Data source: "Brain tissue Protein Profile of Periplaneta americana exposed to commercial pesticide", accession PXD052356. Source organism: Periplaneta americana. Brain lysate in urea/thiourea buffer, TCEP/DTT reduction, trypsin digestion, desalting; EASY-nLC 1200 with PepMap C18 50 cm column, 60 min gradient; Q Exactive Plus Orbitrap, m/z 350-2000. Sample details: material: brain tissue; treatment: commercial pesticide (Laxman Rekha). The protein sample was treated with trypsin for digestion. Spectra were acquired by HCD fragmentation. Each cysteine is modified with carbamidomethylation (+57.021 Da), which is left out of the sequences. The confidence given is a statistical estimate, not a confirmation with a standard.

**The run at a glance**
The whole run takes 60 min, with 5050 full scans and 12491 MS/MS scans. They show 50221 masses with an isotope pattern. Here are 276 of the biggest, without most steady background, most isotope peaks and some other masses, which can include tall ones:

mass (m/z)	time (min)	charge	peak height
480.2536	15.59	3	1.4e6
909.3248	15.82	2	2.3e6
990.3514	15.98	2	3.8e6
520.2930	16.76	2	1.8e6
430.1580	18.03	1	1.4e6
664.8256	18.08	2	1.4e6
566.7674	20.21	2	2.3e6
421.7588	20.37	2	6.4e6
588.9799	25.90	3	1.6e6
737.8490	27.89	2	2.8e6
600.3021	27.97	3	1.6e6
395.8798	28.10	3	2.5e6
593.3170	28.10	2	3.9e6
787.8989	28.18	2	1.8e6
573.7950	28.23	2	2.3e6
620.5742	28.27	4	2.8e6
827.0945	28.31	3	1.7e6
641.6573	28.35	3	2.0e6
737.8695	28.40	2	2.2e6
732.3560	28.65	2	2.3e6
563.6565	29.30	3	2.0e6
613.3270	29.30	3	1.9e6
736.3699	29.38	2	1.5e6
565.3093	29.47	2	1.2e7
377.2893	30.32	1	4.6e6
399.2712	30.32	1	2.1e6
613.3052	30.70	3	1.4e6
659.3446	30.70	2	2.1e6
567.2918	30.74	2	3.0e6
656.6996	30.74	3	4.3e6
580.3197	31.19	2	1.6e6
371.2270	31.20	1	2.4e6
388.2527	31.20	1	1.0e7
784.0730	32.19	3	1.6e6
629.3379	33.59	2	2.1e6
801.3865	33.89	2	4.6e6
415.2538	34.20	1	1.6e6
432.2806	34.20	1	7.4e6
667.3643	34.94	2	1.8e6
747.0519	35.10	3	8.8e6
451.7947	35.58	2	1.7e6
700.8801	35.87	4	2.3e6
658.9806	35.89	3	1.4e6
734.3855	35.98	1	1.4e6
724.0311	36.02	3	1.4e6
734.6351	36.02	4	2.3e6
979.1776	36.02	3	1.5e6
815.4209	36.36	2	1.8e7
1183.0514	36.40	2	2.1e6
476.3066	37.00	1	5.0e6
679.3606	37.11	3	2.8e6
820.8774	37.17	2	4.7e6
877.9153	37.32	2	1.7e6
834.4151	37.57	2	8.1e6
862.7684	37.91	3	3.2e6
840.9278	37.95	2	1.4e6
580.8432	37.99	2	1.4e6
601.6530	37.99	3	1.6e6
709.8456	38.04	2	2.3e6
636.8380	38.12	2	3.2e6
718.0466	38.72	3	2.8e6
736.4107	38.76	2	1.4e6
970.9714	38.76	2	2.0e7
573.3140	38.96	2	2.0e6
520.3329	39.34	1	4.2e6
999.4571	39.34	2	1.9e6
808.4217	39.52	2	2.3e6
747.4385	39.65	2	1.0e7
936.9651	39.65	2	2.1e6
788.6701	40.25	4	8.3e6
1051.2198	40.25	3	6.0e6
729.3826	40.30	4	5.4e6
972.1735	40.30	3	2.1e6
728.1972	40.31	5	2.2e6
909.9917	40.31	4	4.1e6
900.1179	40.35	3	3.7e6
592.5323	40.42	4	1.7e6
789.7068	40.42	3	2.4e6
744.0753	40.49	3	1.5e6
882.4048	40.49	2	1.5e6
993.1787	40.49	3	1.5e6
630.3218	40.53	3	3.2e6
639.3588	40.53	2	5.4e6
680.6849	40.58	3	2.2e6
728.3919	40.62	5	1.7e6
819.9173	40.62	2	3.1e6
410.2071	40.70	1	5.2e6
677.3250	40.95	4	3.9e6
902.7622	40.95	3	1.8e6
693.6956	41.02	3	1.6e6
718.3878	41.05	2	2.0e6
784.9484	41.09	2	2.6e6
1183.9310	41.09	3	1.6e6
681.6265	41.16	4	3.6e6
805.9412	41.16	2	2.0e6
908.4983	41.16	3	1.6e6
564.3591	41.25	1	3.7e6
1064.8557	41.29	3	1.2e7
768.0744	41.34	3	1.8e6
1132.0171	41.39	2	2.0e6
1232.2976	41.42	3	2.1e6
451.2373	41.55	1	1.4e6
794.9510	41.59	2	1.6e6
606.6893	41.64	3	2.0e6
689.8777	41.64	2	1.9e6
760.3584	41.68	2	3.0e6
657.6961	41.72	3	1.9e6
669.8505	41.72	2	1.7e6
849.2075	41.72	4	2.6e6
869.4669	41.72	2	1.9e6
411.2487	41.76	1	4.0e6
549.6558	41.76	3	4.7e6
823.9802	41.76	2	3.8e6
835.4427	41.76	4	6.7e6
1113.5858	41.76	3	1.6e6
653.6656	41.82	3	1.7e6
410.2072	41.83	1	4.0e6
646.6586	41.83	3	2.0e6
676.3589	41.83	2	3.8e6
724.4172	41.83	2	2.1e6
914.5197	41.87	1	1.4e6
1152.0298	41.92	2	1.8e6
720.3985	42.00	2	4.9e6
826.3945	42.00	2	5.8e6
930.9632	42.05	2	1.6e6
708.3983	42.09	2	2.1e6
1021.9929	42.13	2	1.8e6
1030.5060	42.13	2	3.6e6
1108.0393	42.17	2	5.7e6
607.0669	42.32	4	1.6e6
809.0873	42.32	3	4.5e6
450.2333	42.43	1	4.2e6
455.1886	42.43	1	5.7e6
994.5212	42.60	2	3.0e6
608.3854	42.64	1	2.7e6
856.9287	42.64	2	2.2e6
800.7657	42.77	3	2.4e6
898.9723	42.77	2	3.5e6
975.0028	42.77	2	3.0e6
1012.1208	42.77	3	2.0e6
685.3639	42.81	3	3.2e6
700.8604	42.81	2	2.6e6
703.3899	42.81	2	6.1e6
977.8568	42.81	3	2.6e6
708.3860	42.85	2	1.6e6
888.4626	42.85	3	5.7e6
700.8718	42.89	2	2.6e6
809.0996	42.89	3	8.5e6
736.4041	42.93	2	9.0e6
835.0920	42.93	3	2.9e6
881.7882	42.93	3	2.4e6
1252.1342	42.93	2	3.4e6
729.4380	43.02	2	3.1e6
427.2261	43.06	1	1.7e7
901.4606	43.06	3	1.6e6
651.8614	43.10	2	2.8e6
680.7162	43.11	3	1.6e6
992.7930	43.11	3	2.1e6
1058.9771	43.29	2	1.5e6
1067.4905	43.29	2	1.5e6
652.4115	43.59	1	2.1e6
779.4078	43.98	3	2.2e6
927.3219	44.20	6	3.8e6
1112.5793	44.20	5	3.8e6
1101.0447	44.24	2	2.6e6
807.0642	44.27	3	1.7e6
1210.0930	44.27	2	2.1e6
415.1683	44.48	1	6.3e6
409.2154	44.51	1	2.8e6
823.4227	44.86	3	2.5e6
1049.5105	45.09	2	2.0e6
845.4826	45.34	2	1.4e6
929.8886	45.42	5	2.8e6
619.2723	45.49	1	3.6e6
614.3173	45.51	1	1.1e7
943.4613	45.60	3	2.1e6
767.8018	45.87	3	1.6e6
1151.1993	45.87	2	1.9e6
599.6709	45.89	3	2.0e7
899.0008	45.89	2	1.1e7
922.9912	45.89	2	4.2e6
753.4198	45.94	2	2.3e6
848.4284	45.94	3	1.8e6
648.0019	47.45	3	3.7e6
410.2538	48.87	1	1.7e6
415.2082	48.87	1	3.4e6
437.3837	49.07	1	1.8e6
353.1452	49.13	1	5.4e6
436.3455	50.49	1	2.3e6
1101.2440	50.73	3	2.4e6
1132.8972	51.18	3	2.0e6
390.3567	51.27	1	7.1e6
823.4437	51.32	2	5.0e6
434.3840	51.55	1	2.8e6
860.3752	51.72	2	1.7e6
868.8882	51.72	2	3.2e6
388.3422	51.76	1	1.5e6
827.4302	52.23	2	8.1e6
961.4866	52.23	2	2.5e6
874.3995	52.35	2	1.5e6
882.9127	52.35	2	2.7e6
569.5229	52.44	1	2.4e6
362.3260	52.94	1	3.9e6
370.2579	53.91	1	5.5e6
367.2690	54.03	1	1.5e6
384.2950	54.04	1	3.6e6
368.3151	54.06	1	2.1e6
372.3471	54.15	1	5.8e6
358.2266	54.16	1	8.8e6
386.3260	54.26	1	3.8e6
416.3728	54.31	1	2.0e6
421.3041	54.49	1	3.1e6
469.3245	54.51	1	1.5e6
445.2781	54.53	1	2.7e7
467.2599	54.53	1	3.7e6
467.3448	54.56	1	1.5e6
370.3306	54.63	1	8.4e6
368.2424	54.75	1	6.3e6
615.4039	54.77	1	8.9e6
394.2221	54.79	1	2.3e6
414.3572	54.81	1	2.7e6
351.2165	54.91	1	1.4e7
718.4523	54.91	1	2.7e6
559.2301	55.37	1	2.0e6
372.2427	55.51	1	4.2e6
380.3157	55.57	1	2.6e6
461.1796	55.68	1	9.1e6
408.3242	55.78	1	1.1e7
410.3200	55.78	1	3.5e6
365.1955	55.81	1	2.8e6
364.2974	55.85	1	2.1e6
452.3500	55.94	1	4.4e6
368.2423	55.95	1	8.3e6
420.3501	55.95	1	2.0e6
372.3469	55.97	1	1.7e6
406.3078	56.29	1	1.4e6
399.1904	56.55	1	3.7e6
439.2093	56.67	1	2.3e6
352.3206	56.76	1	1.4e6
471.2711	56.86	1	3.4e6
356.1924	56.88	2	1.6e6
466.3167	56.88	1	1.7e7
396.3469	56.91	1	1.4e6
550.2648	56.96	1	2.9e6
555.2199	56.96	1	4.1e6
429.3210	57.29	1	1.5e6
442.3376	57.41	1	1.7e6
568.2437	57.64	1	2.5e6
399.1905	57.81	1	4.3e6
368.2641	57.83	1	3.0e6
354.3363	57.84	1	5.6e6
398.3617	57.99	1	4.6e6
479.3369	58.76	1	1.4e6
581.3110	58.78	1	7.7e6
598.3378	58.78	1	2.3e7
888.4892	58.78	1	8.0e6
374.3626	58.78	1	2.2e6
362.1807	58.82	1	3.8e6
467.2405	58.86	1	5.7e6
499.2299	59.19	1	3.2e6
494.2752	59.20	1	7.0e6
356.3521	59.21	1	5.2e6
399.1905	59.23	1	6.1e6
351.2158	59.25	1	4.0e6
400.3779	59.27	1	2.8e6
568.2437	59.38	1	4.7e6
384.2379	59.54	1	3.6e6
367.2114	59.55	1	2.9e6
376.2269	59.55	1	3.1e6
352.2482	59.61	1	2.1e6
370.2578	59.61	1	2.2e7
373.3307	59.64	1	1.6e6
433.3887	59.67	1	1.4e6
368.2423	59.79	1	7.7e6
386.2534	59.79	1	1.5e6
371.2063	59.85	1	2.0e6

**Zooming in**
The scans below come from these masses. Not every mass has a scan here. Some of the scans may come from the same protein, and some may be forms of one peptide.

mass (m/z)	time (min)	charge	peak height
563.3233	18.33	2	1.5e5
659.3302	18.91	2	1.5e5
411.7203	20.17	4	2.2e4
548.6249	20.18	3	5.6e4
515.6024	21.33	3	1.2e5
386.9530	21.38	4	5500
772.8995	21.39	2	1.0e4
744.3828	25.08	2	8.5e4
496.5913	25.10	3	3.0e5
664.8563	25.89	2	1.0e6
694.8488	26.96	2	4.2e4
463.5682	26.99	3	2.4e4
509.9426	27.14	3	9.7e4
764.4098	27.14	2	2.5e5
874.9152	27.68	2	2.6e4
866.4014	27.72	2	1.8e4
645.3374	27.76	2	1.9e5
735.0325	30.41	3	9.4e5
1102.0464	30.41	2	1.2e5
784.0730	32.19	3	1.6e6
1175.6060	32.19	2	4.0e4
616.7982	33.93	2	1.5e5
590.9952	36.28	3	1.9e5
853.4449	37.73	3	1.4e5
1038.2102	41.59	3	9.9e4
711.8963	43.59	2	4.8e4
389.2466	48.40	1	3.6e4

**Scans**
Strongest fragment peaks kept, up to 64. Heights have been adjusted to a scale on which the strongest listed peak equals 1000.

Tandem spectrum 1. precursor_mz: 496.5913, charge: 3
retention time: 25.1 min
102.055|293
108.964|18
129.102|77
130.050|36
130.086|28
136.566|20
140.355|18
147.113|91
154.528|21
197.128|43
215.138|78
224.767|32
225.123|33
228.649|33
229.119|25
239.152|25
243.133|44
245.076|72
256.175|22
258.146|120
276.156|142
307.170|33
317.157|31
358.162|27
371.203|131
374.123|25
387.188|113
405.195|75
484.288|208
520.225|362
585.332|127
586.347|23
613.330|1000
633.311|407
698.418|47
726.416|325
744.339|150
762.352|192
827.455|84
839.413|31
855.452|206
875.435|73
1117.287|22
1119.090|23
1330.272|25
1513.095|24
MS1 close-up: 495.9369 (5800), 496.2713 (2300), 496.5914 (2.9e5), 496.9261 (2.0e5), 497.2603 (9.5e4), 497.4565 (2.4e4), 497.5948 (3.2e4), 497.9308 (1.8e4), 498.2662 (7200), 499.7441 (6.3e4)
Fragment ions: {"147.11": "y1 +K", "276.16": "y2 +E", "405.20": "y3 +E", "520.23": "y4 +D", "633.31": "y5 +L", "317.16": "y5^2", "762.35": "y6 +E", "875.44": "y7 +L", "256.18": "b2 +VR", "371.20": "b3 +D", "484.29": "b4 +L", "613.33": "b5 +E", "307.17": "b5^2", "726.42": "b6 +L", "855.45": "b7 +E", "129.10": "y1-H2O", "130.09": "y1-NH3", "258.15": "y2-H2O", "387.19": "y3-H2O", "744.34": "y6-H2O", "239.15": "b2-NH3", "585.33": "a5", "698.42": "a6", "215.14": "internal LE-CO", "225.12": "internal LE-H2O", "229.12": "internal DL", "243.13": "internal LE", "245.08": "internal DE", "358.16": "internal DLE", "102.06": "imm. E"}
Top hit: VRDLELELDEEK
ID confidence: firm
Other contenders: none
Protein: Paramyosin (A0A2P0XJ16)

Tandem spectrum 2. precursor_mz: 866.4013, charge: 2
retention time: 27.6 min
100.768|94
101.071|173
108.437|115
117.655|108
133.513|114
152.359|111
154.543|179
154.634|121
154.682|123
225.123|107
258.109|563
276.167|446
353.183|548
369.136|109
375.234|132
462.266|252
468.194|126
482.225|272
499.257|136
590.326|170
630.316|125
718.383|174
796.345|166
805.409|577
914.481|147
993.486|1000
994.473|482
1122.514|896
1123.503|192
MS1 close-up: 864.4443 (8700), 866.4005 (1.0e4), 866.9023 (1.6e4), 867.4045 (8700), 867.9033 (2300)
Fragment ions: {"276.17": "y2 +TR", "375.23": "y3 +V", "462.27": "y4 +S", "590.33": "y5 +Q", "718.38": "y6 +Q", "805.41": "y7 +S", "993.49": "y9 +GM", "1122.51": "y10 +E", "225.12": "b2 +[Gln->pyro-Glu]-QL", "353.18": "b3 +Q", "482.23": "b4 +E", "796.35": "b7 +QEG", "258.11": "internal QE", "101.07": "imm. Q"}
Top hit: [Gln->pyro-Glu]-QLQEQEGMSQQSVTR
ID confidence: firm
Other contenders: none
Protein: Paramyosin (A0A2P0XJ16)

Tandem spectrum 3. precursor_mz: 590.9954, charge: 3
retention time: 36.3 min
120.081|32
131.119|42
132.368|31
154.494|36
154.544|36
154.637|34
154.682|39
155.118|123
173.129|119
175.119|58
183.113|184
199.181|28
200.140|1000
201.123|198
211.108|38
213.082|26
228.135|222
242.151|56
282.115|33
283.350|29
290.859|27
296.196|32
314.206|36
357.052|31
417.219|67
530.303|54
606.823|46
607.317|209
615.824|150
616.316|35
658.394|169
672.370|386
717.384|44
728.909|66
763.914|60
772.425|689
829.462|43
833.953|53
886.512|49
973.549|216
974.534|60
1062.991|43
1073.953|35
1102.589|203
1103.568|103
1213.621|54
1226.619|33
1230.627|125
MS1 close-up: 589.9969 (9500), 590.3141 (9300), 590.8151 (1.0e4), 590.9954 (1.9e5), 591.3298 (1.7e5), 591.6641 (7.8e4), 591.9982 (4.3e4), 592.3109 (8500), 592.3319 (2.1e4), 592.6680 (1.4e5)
Fragment ions: {"175.12": "y1 +R", "417.22": "y3 +NQ", "530.30": "y4 +I", "658.39": "y5 +K", "886.51": "y7 +LD", "973.55": "y8 +S", "1102.59": "y9 +E", "1230.63": "y10 +Q", "615.82": "y10^2", "672.37": "y11^2 +L", "728.91": "y12^2 +L", "772.43": "y13^2 +S", "228.14": "b2 +NI", "1213.62": "y10-NH3", "606.82": "y10-H2O^2", "607.32": "y10-NH3^2", "763.91": "y13-NH3^2", "211.11": "b2-NH3", "200.14": "a2", "173.13": "internal IS-CO", "183.11": "internal IS-H2O", "201.12": "internal IS", "242.15": "internal LQ", "296.20": "internal ISL-H2O", "314.21": "internal ISL"}
Top hit: NISLLQESLDKINQR
ID confidence: firm
Other contenders: none
Protein: Paramyosin (A0A2P0XJ16)

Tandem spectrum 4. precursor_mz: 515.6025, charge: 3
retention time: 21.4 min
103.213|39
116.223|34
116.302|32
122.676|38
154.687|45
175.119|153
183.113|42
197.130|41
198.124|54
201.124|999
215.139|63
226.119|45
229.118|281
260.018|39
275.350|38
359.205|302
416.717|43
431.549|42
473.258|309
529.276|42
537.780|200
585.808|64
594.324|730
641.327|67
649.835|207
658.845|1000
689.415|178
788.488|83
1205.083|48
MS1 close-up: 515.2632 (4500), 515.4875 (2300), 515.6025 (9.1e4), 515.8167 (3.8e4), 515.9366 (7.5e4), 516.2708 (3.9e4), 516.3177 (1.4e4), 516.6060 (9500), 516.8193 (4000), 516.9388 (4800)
Fragment ions: {"175.12": "y1 +R", "359.21": "y5^2", "416.72": "y6^2 +D", "473.26": "y7^2 +L", "537.78": "y8^2 +E", "594.32": "y9^2 +L", "658.85": "y10^2 +E", "229.12": "b2 +DL", "585.81": "y9-NH3^2", "649.84": "y10-H2O^2", "201.12": "a2"}
Top hit: DLELELDEEKRR
ID confidence: firm
Other contenders: none
Protein: Paramyosin (A0A2P0XJ16)

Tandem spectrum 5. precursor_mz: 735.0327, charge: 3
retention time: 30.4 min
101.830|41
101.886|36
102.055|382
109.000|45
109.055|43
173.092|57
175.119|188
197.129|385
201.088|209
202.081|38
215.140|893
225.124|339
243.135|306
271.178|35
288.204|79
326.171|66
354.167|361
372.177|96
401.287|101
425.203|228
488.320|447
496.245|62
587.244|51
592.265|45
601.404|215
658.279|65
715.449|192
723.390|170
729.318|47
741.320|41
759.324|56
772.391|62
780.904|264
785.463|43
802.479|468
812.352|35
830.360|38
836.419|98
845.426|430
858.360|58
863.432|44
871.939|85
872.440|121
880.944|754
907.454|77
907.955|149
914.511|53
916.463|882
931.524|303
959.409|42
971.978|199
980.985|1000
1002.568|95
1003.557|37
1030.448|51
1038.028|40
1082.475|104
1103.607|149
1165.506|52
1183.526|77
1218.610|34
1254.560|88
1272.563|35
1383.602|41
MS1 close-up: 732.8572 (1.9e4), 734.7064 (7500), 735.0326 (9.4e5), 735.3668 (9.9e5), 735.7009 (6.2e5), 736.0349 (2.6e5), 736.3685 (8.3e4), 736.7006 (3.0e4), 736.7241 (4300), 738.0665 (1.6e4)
Fragment ions: {"175.12": "y1 +R", "288.20": "y2 +I", "401.29": "y3 +L", "488.32": "y4 +S", "601.40": "y5 +L", "715.45": "y6 +N", "802.48": "y7 +S", "931.52": "y8 +E", "1002.57": "y9 +A", "1103.61": "y10 +T", "723.39": "y13^2 +RAD", "780.90": "y14^2 +D", "845.43": "y15^2 +E", "880.94": "y16^2 +A", "916.46": "y17^2 +A", "980.99": "y18^2 +E", "243.14": "b2 +EL", "372.18": "b3 +E", "1272.56": "b12", "271.18": "y2-NH3", "772.39": "y14-NH3^2", "836.42": "y15-H2O^2", "871.94": "y16-H2O^2", "907.45": "y17-H2O^2", "907.96": "y17-NH3^2", "971.98": "y18-H2O^2", "225.12": "b2-H2O", "354.17": "b3-H2O", "425.20": "b4-H2O", "496.25": "b5-H2O", "1082.48": "b10-H2O", "1183.53": "b11-H2O", "592.27": "b11-H2O^2", "1254.56": "b12-H2O", "1383.60": "b13-H2O", "102.06": "a1", "215.14": "a2", "173.09": "internal TA", "201.09": "internal EA", "202.08": "internal SN", "872.44": "y16-H2O^2+i"}
Top hit: ELEAAEDRADTAESNLSLIR
ID confidence: firm
Other contenders: none
Protein: Paramyosin (A0A2P0XJ16)

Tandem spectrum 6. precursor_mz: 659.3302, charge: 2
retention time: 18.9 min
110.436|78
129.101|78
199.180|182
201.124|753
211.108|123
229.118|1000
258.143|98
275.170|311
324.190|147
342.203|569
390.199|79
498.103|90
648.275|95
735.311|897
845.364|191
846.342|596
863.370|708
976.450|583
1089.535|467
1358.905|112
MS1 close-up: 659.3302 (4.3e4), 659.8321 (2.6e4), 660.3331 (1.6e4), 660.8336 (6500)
Fragment ions: {"275.17": "y2 +QK", "390.20": "y3 +D", "648.28": "y5 +EE", "735.31": "y6 +S", "863.37": "y7 +Q", "976.45": "y8 +I", "1089.54": "y9 +L", "229.12": "b2 +EV", "342.20": "b3 +L", "129.10": "y1-H2O", "258.14": "y2-NH3", "845.36": "y7-H2O", "846.34": "y7-NH3", "211.11": "b2-H2O", "324.19": "b3-H2O", "201.12": "a2"}
Top hit: EVLIQSEEDQK
ID confidence: firm
Other contenders: none
Protein: Paramyosin (A0A2P0XJ16)

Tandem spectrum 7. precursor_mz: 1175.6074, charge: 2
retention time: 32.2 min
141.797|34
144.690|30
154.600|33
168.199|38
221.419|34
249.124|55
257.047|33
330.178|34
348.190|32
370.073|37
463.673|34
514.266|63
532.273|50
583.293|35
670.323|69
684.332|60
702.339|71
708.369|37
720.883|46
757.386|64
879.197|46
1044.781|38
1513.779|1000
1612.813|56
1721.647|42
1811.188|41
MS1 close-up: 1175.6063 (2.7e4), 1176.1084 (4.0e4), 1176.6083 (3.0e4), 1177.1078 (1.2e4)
Fragment ions: {"670.32": "y5", "1513.78": "y13", "757.39": "y13^2", "1612.81": "y14 +V", "249.12": "b2 +TF", "348.19": "b3 +V", "330.18": "b3-H2O", "532.27": "b5-H2O"}
Top hit: TFVTTSTVPGSQVYLVQETHR
ID confidence: good
Other contenders: none
Protein: Paramyosin (A0A2P0XJ16)

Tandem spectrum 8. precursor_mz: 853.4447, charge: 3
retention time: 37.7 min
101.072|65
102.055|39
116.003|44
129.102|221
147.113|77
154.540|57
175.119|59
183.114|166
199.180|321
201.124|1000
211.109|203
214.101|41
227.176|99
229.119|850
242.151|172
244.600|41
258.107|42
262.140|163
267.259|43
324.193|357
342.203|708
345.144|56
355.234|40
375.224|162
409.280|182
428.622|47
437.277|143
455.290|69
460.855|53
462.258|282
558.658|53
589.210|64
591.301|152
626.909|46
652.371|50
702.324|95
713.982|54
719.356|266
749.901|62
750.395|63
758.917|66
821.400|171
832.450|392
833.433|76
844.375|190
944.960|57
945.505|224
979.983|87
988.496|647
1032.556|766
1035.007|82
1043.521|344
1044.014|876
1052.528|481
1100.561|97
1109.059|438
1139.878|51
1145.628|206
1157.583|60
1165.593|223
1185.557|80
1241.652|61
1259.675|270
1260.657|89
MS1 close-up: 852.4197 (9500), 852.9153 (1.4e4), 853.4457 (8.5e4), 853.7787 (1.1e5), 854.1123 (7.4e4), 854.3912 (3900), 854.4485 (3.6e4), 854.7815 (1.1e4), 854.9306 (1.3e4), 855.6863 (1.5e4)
Fragment ions: {"147.11": "y1 +K", "262.14": "y2 +D", "375.22": "y3 +L", "462.26": "y4 +S", "591.30": "y5 +E", "719.36": "y6 +Q", "832.45": "y7 +L", "1032.56": "y9 +SL", "1145.63": "y10 +I", "1259.68": "y11 +N", "988.50": "y17^2", "1052.53": "y18^2 +Q", "1109.06": "y19^2 +I", "1165.59": "y20^2 +L", "229.12": "b2 +EV", "342.20": "b3 +L", "455.29": "b4 +I", "129.10": "y1-H2O", "702.32": "y6-NH3", "749.90": "y13-NH3^2", "979.98": "y17-NH3^2", "1043.52": "y18-H2O^2", "1044.01": "y18-NH3^2", "1100.56": "y19-NH3^2", "211.11": "b2-H2O", "324.19": "b3-H2O", "437.28": "b4-H2O", "652.37": "b6-H2O", "102.06": "a1", "201.12": "a2", "199.18": "internal LI-CO", "227.18": "internal LI", "242.15": "internal IQ", "258.11": "internal QE", "355.23": "internal LIQ", "101.07": "imm. Q", "750.40": "y13-NH3^2+i"}
Top hit: EVLIQSEEDQKNISLLQESLDK
ID confidence: firm
Other contenders: none
Protein: Paramyosin (A0A2P0XJ16)

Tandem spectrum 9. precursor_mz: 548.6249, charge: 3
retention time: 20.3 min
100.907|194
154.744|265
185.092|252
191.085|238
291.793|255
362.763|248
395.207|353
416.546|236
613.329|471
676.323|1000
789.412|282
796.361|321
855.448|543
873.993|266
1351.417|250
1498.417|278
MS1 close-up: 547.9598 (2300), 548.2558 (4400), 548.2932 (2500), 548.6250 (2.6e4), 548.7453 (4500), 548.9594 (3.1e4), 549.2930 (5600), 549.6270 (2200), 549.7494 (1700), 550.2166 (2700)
Against scan 1, the neutral mass is about 156.10 Da heavier. Shared peaks include scan 1's b5 and b7. Shifted by that mass, divided by the ion's charge: scan 1's y4 to 676.32 (y5 here), y5 to 789.41 (y6 here), y5^2 to 395.21 (y6^2 here).
Fragment ions: {"676.32": "y5", "789.41": "y6 +L", "395.21": "y6^2", "613.33": "b5", "855.45": "b7 +LE"}
Top hit: VRDLELELDEEKR
ID confidence: good
Other contenders: none
Protein: Paramyosin (A0A2P0XJ16)

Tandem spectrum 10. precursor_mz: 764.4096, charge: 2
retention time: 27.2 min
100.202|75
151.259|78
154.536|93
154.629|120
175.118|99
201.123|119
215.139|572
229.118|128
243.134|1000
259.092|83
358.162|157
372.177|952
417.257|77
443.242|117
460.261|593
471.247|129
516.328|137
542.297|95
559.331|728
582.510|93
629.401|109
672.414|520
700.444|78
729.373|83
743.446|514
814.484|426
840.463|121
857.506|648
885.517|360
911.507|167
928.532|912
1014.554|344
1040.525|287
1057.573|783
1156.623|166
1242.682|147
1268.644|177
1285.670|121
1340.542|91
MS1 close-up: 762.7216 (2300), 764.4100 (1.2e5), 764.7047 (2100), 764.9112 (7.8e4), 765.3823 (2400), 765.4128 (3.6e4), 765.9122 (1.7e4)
Fragment ions: {"175.12": "y1 +R", "460.26": "y4 +GGK[Carbamyl]", "559.33": "y5 +V", "672.41": "y6 +I", "743.45": "y7 +A", "928.53": "y9 +AN", "1057.57": "y10 +E", "1285.67": "y12 +EV", "243.13": "b2 +LE", "372.18": "b3 +E", "471.25": "b4 +V", "443.24": "y4-NH3", "542.30": "y5-NH3", "840.46": "y8-NH3", "911.51": "y9-NH3", "1268.64": "y12-NH3", "215.14": "a2", "201.12": "internal EV-CO", "229.12": "internal EV", "259.09": "internal EE", "358.16": "internal EEV"}
Top hit: LEEVEANAIVGGK[Carbamyl]R
ID confidence: good
Other contenders: none
Protein: Paramyosin (A0A2P0XJ16)

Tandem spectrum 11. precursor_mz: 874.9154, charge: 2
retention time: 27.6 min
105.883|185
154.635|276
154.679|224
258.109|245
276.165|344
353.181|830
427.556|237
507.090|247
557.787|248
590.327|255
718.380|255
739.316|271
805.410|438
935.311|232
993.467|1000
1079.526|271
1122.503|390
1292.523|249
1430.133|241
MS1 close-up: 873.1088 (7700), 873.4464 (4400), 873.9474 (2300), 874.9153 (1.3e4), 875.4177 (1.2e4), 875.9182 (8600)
Compared with scan 2, this peptide measures about 17.03 Da heavier. Recurring here: scan 2's y2, y5, y6, y7, y9 and y10.
Fragment ions: {"276.17": "y2 +TR", "590.33": "y5 +QSV", "718.38": "y6 +Q", "805.41": "y7 +S", "993.47": "y9 +GM", "1122.50": "y10 +E", "353.18": "b3-NH3", "739.32": "b6-NH3", "258.11": "internal QE"}
Top hit: QLQEQEGMSQQSVTR
ID confidence: good
Other contenders: none
Protein: Paramyosin (A0A2P0XJ16)

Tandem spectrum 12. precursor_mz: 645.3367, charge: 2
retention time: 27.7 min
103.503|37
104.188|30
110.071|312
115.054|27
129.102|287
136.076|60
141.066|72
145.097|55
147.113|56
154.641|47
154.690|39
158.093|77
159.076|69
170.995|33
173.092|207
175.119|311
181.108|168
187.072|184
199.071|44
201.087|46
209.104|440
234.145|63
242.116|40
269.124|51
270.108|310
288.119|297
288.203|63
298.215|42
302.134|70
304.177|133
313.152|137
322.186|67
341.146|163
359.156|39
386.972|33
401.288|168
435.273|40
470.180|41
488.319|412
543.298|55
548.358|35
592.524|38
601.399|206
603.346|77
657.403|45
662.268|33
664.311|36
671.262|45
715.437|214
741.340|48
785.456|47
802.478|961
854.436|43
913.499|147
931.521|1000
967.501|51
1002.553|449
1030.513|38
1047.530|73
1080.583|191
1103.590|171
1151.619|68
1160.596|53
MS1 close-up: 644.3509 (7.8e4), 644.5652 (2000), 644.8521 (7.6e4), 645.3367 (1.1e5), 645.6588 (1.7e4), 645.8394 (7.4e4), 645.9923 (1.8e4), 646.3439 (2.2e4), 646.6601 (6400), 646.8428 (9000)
Compared with scan 5, the neutral mass is about 913.42 Da lighter. Recurring here: scan 5's y1, y2, y3, y4, y5, y7, y8 and y9.
Fragment ions: {"175.12": "y1 +R", "288.20": "y2 +I", "401.29": "y3 +L", "488.32": "y4 +S", "601.40": "y5 +L", "802.48": "y7 +SN", "931.52": "y8 +E", "1002.55": "y9 +A", "187.07": "b2 +AD", "288.12": "b3 +T", "359.16": "b4 +A", "158.09": "y1-NH3", "785.46": "y7-NH3", "543.30": "y10-H2O^2", "270.11": "b3-H2O", "341.15": "b4-H2O", "671.26": "b7-H2O", "159.08": "a2", "145.10": "internal TA-CO", "173.09": "internal TA", "201.09": "internal AE", "302.13": "internal TAE"}
Top hit: ADTAESNLSLIR
ID confidence: firm
Other contenders: none
Protein: Paramyosin (A0A2P0XJ16)

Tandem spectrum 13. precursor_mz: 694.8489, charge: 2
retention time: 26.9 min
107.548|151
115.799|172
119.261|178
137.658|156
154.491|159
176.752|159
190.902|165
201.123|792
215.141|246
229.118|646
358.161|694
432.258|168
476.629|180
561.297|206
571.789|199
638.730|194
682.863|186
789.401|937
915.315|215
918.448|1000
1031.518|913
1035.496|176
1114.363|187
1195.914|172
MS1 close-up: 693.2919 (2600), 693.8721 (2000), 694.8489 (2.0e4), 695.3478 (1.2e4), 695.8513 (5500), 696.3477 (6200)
Fragment ions: {"432.26": "y3 +EKR", "561.30": "y4 +E", "789.40": "y6 +LD", "918.45": "y7 +E", "1031.52": "y8 +L", "229.12": "b2 +DL", "358.16": "b3 +E", "571.79": "y9-H2O^2", "201.12": "a2"}
Top hit: DLELELDEEKR
ID confidence: firm
Other contenders: none
Protein: Paramyosin (A0A2P0XJ16)

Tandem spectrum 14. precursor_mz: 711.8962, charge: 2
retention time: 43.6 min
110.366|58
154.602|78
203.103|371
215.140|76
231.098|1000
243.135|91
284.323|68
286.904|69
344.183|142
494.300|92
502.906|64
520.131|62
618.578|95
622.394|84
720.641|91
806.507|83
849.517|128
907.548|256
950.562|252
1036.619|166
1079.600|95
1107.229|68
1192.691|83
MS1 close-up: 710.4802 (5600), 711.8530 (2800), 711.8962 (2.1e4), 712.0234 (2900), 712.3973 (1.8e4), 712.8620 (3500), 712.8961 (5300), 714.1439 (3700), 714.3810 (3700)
Fragment ions: {"1079.60": "y10", "1192.69": "y11 +L", "231.10": "b2 +ET", "344.18": "b3 +L", "203.10": "a2", "215.14": "internal TL"}
Top hit: ETLVKVSDFGLSK
ID confidence: speculative
Other contenders: none
Protein: Uncharacterized protein (ANN_08041, A0ABQ8T1I9), if the peptide is right

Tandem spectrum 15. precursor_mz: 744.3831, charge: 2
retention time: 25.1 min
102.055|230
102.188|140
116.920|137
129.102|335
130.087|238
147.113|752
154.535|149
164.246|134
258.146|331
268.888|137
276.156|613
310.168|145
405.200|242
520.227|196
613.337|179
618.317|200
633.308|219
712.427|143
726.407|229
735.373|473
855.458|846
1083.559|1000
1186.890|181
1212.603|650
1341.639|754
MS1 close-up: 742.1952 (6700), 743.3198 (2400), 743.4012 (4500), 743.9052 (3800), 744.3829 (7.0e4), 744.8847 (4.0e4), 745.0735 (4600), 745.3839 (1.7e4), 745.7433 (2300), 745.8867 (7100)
The same neutral mass as scan 1, in a different charge state and at about the same time. The peaks in common include that scan's b5, b6, b7, y1, y2, y3, y4 and y5.
Fragment ions: {"147.11": "y1 +K", "276.16": "y2 +E", "405.20": "y3 +E", "520.23": "y4 +D", "633.31": "y5 +L", "613.34": "b5", "726.41": "b6 +L", "855.46": "b7 +E", "1083.56": "b9 +LD", "1212.60": "b10 +E", "1341.64": "b11 +E", "129.10": "y1-H2O", "130.09": "y1-NH3", "258.15": "y2-H2O", "735.37": "parent-H2O^2", "102.06": "imm. E"}
Top hit: VRDLELELDEEK
ID confidence: firm
Other contenders: none
Protein: Paramyosin (A0A2P0XJ16)

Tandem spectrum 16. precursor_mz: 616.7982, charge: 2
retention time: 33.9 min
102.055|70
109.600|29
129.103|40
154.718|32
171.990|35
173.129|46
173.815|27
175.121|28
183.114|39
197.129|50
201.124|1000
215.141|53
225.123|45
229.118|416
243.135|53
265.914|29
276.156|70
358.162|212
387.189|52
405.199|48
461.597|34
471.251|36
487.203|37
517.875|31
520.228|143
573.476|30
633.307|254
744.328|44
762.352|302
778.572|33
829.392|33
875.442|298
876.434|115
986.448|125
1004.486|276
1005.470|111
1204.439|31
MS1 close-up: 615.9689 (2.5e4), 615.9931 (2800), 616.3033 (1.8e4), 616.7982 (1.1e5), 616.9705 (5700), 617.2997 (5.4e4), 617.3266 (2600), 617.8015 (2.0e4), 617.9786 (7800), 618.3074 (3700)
Relative to scan 13, the neutral mass is about 156.10 Da lighter. Recurring here: scan 13's b2 and b3. Shifted by that mass: that scan's y3 to 276.16 (y2 here), y4 to 405.20 (y3 here), y6 to 633.31 (y5 here), y7 to 762.35 (y6 here).
Fragment ions: {"276.16": "y2 +EK", "405.20": "y3 +E", "520.23": "y4 +D", "633.31": "y5 +L", "762.35": "y6 +E", "875.44": "y7 +L", "1004.49": "y8 +E", "229.12": "b2 +DL", "358.16": "b3 +E", "471.25": "b4 +L", "129.10": "y1-H2O", "387.19": "y3-H2O", "201.12": "a2", "215.14": "internal LE-CO", "225.12": "internal LE-H2O", "243.14": "internal LE", "487.20": "internal ELDE", "102.06": "imm. E"}
Top hit: DLELELDEEK
ID confidence: firm
Other contenders: none
Protein: Paramyosin (A0A2P0XJ16)

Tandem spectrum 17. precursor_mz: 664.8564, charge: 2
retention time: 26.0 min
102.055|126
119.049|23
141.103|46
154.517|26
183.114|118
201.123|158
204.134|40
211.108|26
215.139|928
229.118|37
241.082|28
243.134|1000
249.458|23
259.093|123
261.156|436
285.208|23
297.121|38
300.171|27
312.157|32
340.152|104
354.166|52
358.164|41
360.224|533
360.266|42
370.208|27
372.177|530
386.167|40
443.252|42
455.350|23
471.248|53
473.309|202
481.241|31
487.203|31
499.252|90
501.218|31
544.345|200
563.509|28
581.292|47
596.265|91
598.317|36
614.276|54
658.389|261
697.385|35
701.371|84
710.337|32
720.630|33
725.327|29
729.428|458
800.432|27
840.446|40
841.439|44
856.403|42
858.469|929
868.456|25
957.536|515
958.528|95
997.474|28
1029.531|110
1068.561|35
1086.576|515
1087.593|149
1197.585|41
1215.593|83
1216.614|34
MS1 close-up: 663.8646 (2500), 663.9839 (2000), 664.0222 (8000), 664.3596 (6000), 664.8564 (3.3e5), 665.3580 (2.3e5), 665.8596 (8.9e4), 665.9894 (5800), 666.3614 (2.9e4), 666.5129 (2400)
Relative to scan 10, this peptide measures about 199.11 Da lighter. The peaks in common include scan 10's b2, b3 and b4. Shifted by that mass: scan 10's y4 to 261.16 (y3 here), y5 to 360.22 (y4 here), y6 to 473.31 (y5 here), y7 to 544.35 (y6 here), y9 to 729.43 (y8 here).
Fragment ions: {"204.13": "y2 +GK", "261.16": "y3 +G", "360.22": "y4 +V", "473.31": "y5 +I", "544.35": "y6 +A", "658.39": "y7 +N", "729.43": "y8 +A", "858.47": "y9 +E", "957.54": "y10 +V", "1086.58": "y11 +E", "243.13": "b2 +LE", "372.18": "b3 +E", "471.25": "b4 +V", "856.40": "b8", "1068.56": "b10 +IV", "841.44": "y9-NH3", "354.17": "b3-H2O", "215.14": "a2", "443.25": "a4", "201.12": "internal EV-CO", "211.11": "internal EV-H2O", "229.12": "internal EV", "241.08": "internal EE-H2O", "259.09": "internal EE", "340.15": "internal EEV-H2O", "358.16": "internal EEV", "370.21": "internal ANAI", "386.17": "internal EANA", "487.20": "internal EEVE", "102.06": "imm. E"}
Top hit: LEEVEANAIVGGK
ID confidence: firm
Other contenders: none
Protein: Paramyosin (A0A2P0XJ16)

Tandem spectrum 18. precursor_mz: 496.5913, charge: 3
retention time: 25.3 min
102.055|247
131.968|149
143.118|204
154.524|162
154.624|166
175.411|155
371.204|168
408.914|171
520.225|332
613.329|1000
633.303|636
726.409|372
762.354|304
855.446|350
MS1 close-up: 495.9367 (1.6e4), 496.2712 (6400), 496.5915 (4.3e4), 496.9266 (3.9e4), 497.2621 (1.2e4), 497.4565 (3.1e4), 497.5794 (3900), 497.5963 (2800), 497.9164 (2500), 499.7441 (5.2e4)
Same precursor as scan 1 and at about the same time. Shared peaks include that scan's b3, b5, b6, b7, y4, y5 and y6.
Fragment ions: {"520.23": "y4", "633.30": "y5 +L", "762.35": "y6 +E", "371.20": "b3 +VRD", "613.33": "b5 +LE", "726.41": "b6 +L", "855.45": "b7 +E", "102.06": "imm. E"}
Top hit: VRDLELELDEEK
ID confidence: good
Other contenders: none
Protein: Paramyosin (A0A2P0XJ16)

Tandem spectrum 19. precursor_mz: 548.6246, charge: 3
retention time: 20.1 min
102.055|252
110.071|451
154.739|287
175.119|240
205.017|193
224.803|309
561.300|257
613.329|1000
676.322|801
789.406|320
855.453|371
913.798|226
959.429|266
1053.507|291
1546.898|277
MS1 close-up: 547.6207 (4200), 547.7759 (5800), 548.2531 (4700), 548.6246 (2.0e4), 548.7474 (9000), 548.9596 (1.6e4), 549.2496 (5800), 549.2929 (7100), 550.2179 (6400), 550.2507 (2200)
The same precursor as scan 9 and at about the same time. Recurring here: scan 9's b5, b7, y5 and y6.
Fragment ions: {"175.12": "y1 +R", "561.30": "y4 +EEK", "676.32": "y5 +D", "789.41": "y6 +L", "613.33": "b5", "855.45": "b7 +LE", "102.06": "imm. E"}
Top hit: VRDLELELDEEKR
ID confidence: good
Other contenders: none
Protein: Paramyosin (A0A2P0XJ16)

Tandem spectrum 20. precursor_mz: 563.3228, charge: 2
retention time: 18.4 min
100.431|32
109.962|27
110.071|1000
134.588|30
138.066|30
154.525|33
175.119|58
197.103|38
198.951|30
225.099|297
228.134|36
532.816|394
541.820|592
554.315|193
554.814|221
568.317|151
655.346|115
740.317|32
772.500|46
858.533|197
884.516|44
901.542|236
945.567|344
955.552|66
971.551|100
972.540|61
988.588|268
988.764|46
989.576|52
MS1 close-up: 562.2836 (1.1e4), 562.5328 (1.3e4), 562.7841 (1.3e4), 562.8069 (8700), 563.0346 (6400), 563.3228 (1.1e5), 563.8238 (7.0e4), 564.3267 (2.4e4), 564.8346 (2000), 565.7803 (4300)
Fragment ions: {"175.12": "y1 +R", "772.50": "y6", "901.54": "y7 +E", "988.59": "y8 +S", "225.10": "b2 +HS", "884.52": "y7-NH3", "971.55": "y8-NH3", "197.10": "a2", "554.32": "parent-H2O^2", "554.81": "parent-NH3^2", "110.07": "imm. H"}
Top hit: HSESIK[Carbamyl]ILR
ID confidence: fair
Other contenders: none
Protein: Paramyosin (A0A2P0XJ16), if the peptide is right

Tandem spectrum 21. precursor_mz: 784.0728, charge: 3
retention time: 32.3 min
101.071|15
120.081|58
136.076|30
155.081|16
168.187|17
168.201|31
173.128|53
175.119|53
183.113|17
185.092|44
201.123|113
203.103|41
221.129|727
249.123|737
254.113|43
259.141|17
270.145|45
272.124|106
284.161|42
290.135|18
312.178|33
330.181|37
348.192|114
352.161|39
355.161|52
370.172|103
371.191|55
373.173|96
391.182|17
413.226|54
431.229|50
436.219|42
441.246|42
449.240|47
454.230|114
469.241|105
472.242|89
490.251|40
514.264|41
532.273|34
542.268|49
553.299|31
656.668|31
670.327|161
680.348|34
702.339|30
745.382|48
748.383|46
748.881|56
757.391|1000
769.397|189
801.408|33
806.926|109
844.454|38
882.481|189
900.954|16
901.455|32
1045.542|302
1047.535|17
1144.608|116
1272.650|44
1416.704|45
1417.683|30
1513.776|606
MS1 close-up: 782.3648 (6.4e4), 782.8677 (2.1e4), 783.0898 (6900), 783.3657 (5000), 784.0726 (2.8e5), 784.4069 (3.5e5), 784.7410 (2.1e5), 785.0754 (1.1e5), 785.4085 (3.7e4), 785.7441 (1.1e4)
Same neutral mass as scan 7, in a different charge state and at about the same time. Shared peaks include that scan's b2, b3, y5, y13 and y13^2.
Fragment ions: {"175.12": "y1 +R", "312.18": "y2 +H", "413.23": "y3 +T", "542.27": "y4 +E", "670.33": "y5 +Q", "769.40": "y6 +V", "882.48": "y7 +L", "1045.54": "y8 +Y", "1144.61": "y9 +V", "680.35": "y11^2 +SQ", "1513.78": "y13 +PG", "757.39": "y13^2", "806.93": "y14^2 +V", "249.12": "b2 +TF", "348.19": "b3 +V", "449.24": "b4 +T", "514.26": "y8-H2O^2", "748.38": "y13-H2O^2", "748.88": "y13-NH3^2", "330.18": "b3-H2O", "431.23": "b4-H2O", "532.27": "b5-H2O", "221.13": "a2", "155.08": "internal PG", "173.13": "internal VT-CO", "183.11": "internal VT-H2O", "185.09": "internal TT-H2O", "201.12": "internal VT", "203.10": "internal TT", "272.12": "internal TTS-H2O", "290.14": "internal TTS", "370.17": "internal PGSQ", "391.18": "internal TTST", "469.24": "internal PGSQV", "101.07": "imm. Q", "120.08": "imm. F", "136.08": "imm. Y"}
Top hit: TFVTTSTVPGSQVYLVQETHR
ID confidence: firm
Other contenders: none
Protein: Paramyosin (A0A2P0XJ16)

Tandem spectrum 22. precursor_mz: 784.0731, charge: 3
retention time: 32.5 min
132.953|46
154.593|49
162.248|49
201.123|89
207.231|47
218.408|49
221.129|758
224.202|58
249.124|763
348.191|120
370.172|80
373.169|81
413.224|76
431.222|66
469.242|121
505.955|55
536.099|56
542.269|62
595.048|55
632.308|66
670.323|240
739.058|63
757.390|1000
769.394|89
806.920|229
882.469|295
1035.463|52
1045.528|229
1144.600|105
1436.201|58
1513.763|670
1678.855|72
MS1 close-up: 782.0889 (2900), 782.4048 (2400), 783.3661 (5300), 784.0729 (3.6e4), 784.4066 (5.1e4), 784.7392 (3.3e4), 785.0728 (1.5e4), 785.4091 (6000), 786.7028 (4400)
Same precursor as scan 21 and at about the same time. The peaks in common include scan 21's y5, y6, y7, y8, y9, y13, y13^2 and y14^2.
Fragment ions: {"413.22": "y3 +THR", "542.27": "y4 +E", "670.32": "y5 +Q", "769.39": "y6 +V", "882.47": "y7 +L", "1045.53": "y8 +Y", "1144.60": "y9 +V", "1513.76": "y13", "757.39": "y13^2", "806.92": "y14^2 +V", "249.12": "b2 +TF", "348.19": "b3 +V", "431.22": "b4-H2O", "221.13": "a2", "201.12": "internal VT", "370.17": "internal PGSQ", "469.24": "internal PGSQV"}
Top hit: TFVTTSTVPGSQVYLVQETHR
ID confidence: firm
Other contenders: none
Protein: Paramyosin (A0A2P0XJ16)

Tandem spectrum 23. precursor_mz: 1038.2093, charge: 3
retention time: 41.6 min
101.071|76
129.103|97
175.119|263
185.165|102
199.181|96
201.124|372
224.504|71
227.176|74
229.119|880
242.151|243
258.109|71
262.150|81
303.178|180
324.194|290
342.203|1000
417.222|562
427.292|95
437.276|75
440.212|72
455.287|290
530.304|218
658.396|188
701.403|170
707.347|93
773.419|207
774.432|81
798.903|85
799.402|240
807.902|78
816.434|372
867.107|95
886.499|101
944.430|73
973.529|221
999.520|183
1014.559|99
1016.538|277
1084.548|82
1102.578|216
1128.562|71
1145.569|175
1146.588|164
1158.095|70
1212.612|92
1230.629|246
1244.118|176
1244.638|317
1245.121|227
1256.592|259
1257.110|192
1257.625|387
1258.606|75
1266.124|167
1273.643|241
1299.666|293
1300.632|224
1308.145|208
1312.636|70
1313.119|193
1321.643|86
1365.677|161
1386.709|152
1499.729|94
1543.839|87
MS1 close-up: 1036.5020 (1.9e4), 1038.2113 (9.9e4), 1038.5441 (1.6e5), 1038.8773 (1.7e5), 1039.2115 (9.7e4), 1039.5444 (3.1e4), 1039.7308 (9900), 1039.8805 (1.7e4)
Fragment ions: -
Top hit: no reliable match

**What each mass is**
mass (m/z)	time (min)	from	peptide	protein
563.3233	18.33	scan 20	HSESIK[Carbamyl]ILR (uncertain)	Paramyosin (A0A2P0XJ16), if the peptide is right
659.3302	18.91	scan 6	EVLIQSEEDQK	Paramyosin (A0A2P0XJ16)
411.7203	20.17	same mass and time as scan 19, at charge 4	VRDLELELDEEKR	Paramyosin (A0A2P0XJ16)
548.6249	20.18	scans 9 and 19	VRDLELELDEEKR	Paramyosin (A0A2P0XJ16)
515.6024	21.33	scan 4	DLELELDEEKRR	Paramyosin (A0A2P0XJ16)
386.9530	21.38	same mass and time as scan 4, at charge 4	DLELELDEEKRR	Paramyosin (A0A2P0XJ16)
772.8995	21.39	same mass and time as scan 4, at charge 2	DLELELDEEKRR	Paramyosin (A0A2P0XJ16)
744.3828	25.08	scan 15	VRDLELELDEEK	Paramyosin (A0A2P0XJ16)
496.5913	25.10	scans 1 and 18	VRDLELELDEEK	Paramyosin (A0A2P0XJ16)
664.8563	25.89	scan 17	LEEVEANAIVGGK	Paramyosin (A0A2P0XJ16)
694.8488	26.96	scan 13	DLELELDEEKR	Paramyosin (A0A2P0XJ16)
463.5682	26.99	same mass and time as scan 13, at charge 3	DLELELDEEKR	Paramyosin (A0A2P0XJ16)
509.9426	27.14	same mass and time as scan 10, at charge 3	LEEVEANAIVGGK[Carbamyl]R	Paramyosin (A0A2P0XJ16)
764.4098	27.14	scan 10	LEEVEANAIVGGK[Carbamyl]R	Paramyosin (A0A2P0XJ16)
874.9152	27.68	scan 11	QLQEQEGMSQQSVTR	Paramyosin (A0A2P0XJ16)
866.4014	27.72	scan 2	[Gln->pyro-Glu]-QLQEQEGMSQQSVTR	Paramyosin (A0A2P0XJ16)
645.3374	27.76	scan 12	ADTAESNLSLIR	Paramyosin (A0A2P0XJ16)
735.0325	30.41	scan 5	ELEAAEDRADTAESNLSLIR	Paramyosin (A0A2P0XJ16)
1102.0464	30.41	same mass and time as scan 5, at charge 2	ELEAAEDRADTAESNLSLIR	Paramyosin (A0A2P0XJ16)
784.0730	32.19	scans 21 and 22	TFVTTSTVPGSQVYLVQETHR	Paramyosin (A0A2P0XJ16)
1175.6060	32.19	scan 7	TFVTTSTVPGSQVYLVQETHR	Paramyosin (A0A2P0XJ16)
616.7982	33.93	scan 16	DLELELDEEK	Paramyosin (A0A2P0XJ16)
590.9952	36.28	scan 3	NISLLQESLDKINQR	Paramyosin (A0A2P0XJ16)
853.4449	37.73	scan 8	EVLIQSEEDQKNISLLQESLDK	Paramyosin (A0A2P0XJ16)
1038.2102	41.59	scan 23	not assigned	-
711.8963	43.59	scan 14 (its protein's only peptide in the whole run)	ETLVKVSDFGLSK (only a guess)	Uncharacterized protein (A0ABQ8T1I9), if the peptide is right (rests on one peptide)
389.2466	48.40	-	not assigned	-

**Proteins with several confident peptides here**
- Scans 1, 2, 3, 4, 5, 6, 7, 8, 9, 10, 11, 12, 13, 15, 16, 17, 18, 19, 21 and 22: 14 peptides of Paramyosin (A0A2P0XJ16). These scans cover residues 725-738, 747-760, 777-802, 809-823, 830-849 and 854-874 of its 882 residues. Scan 20 may belong here too.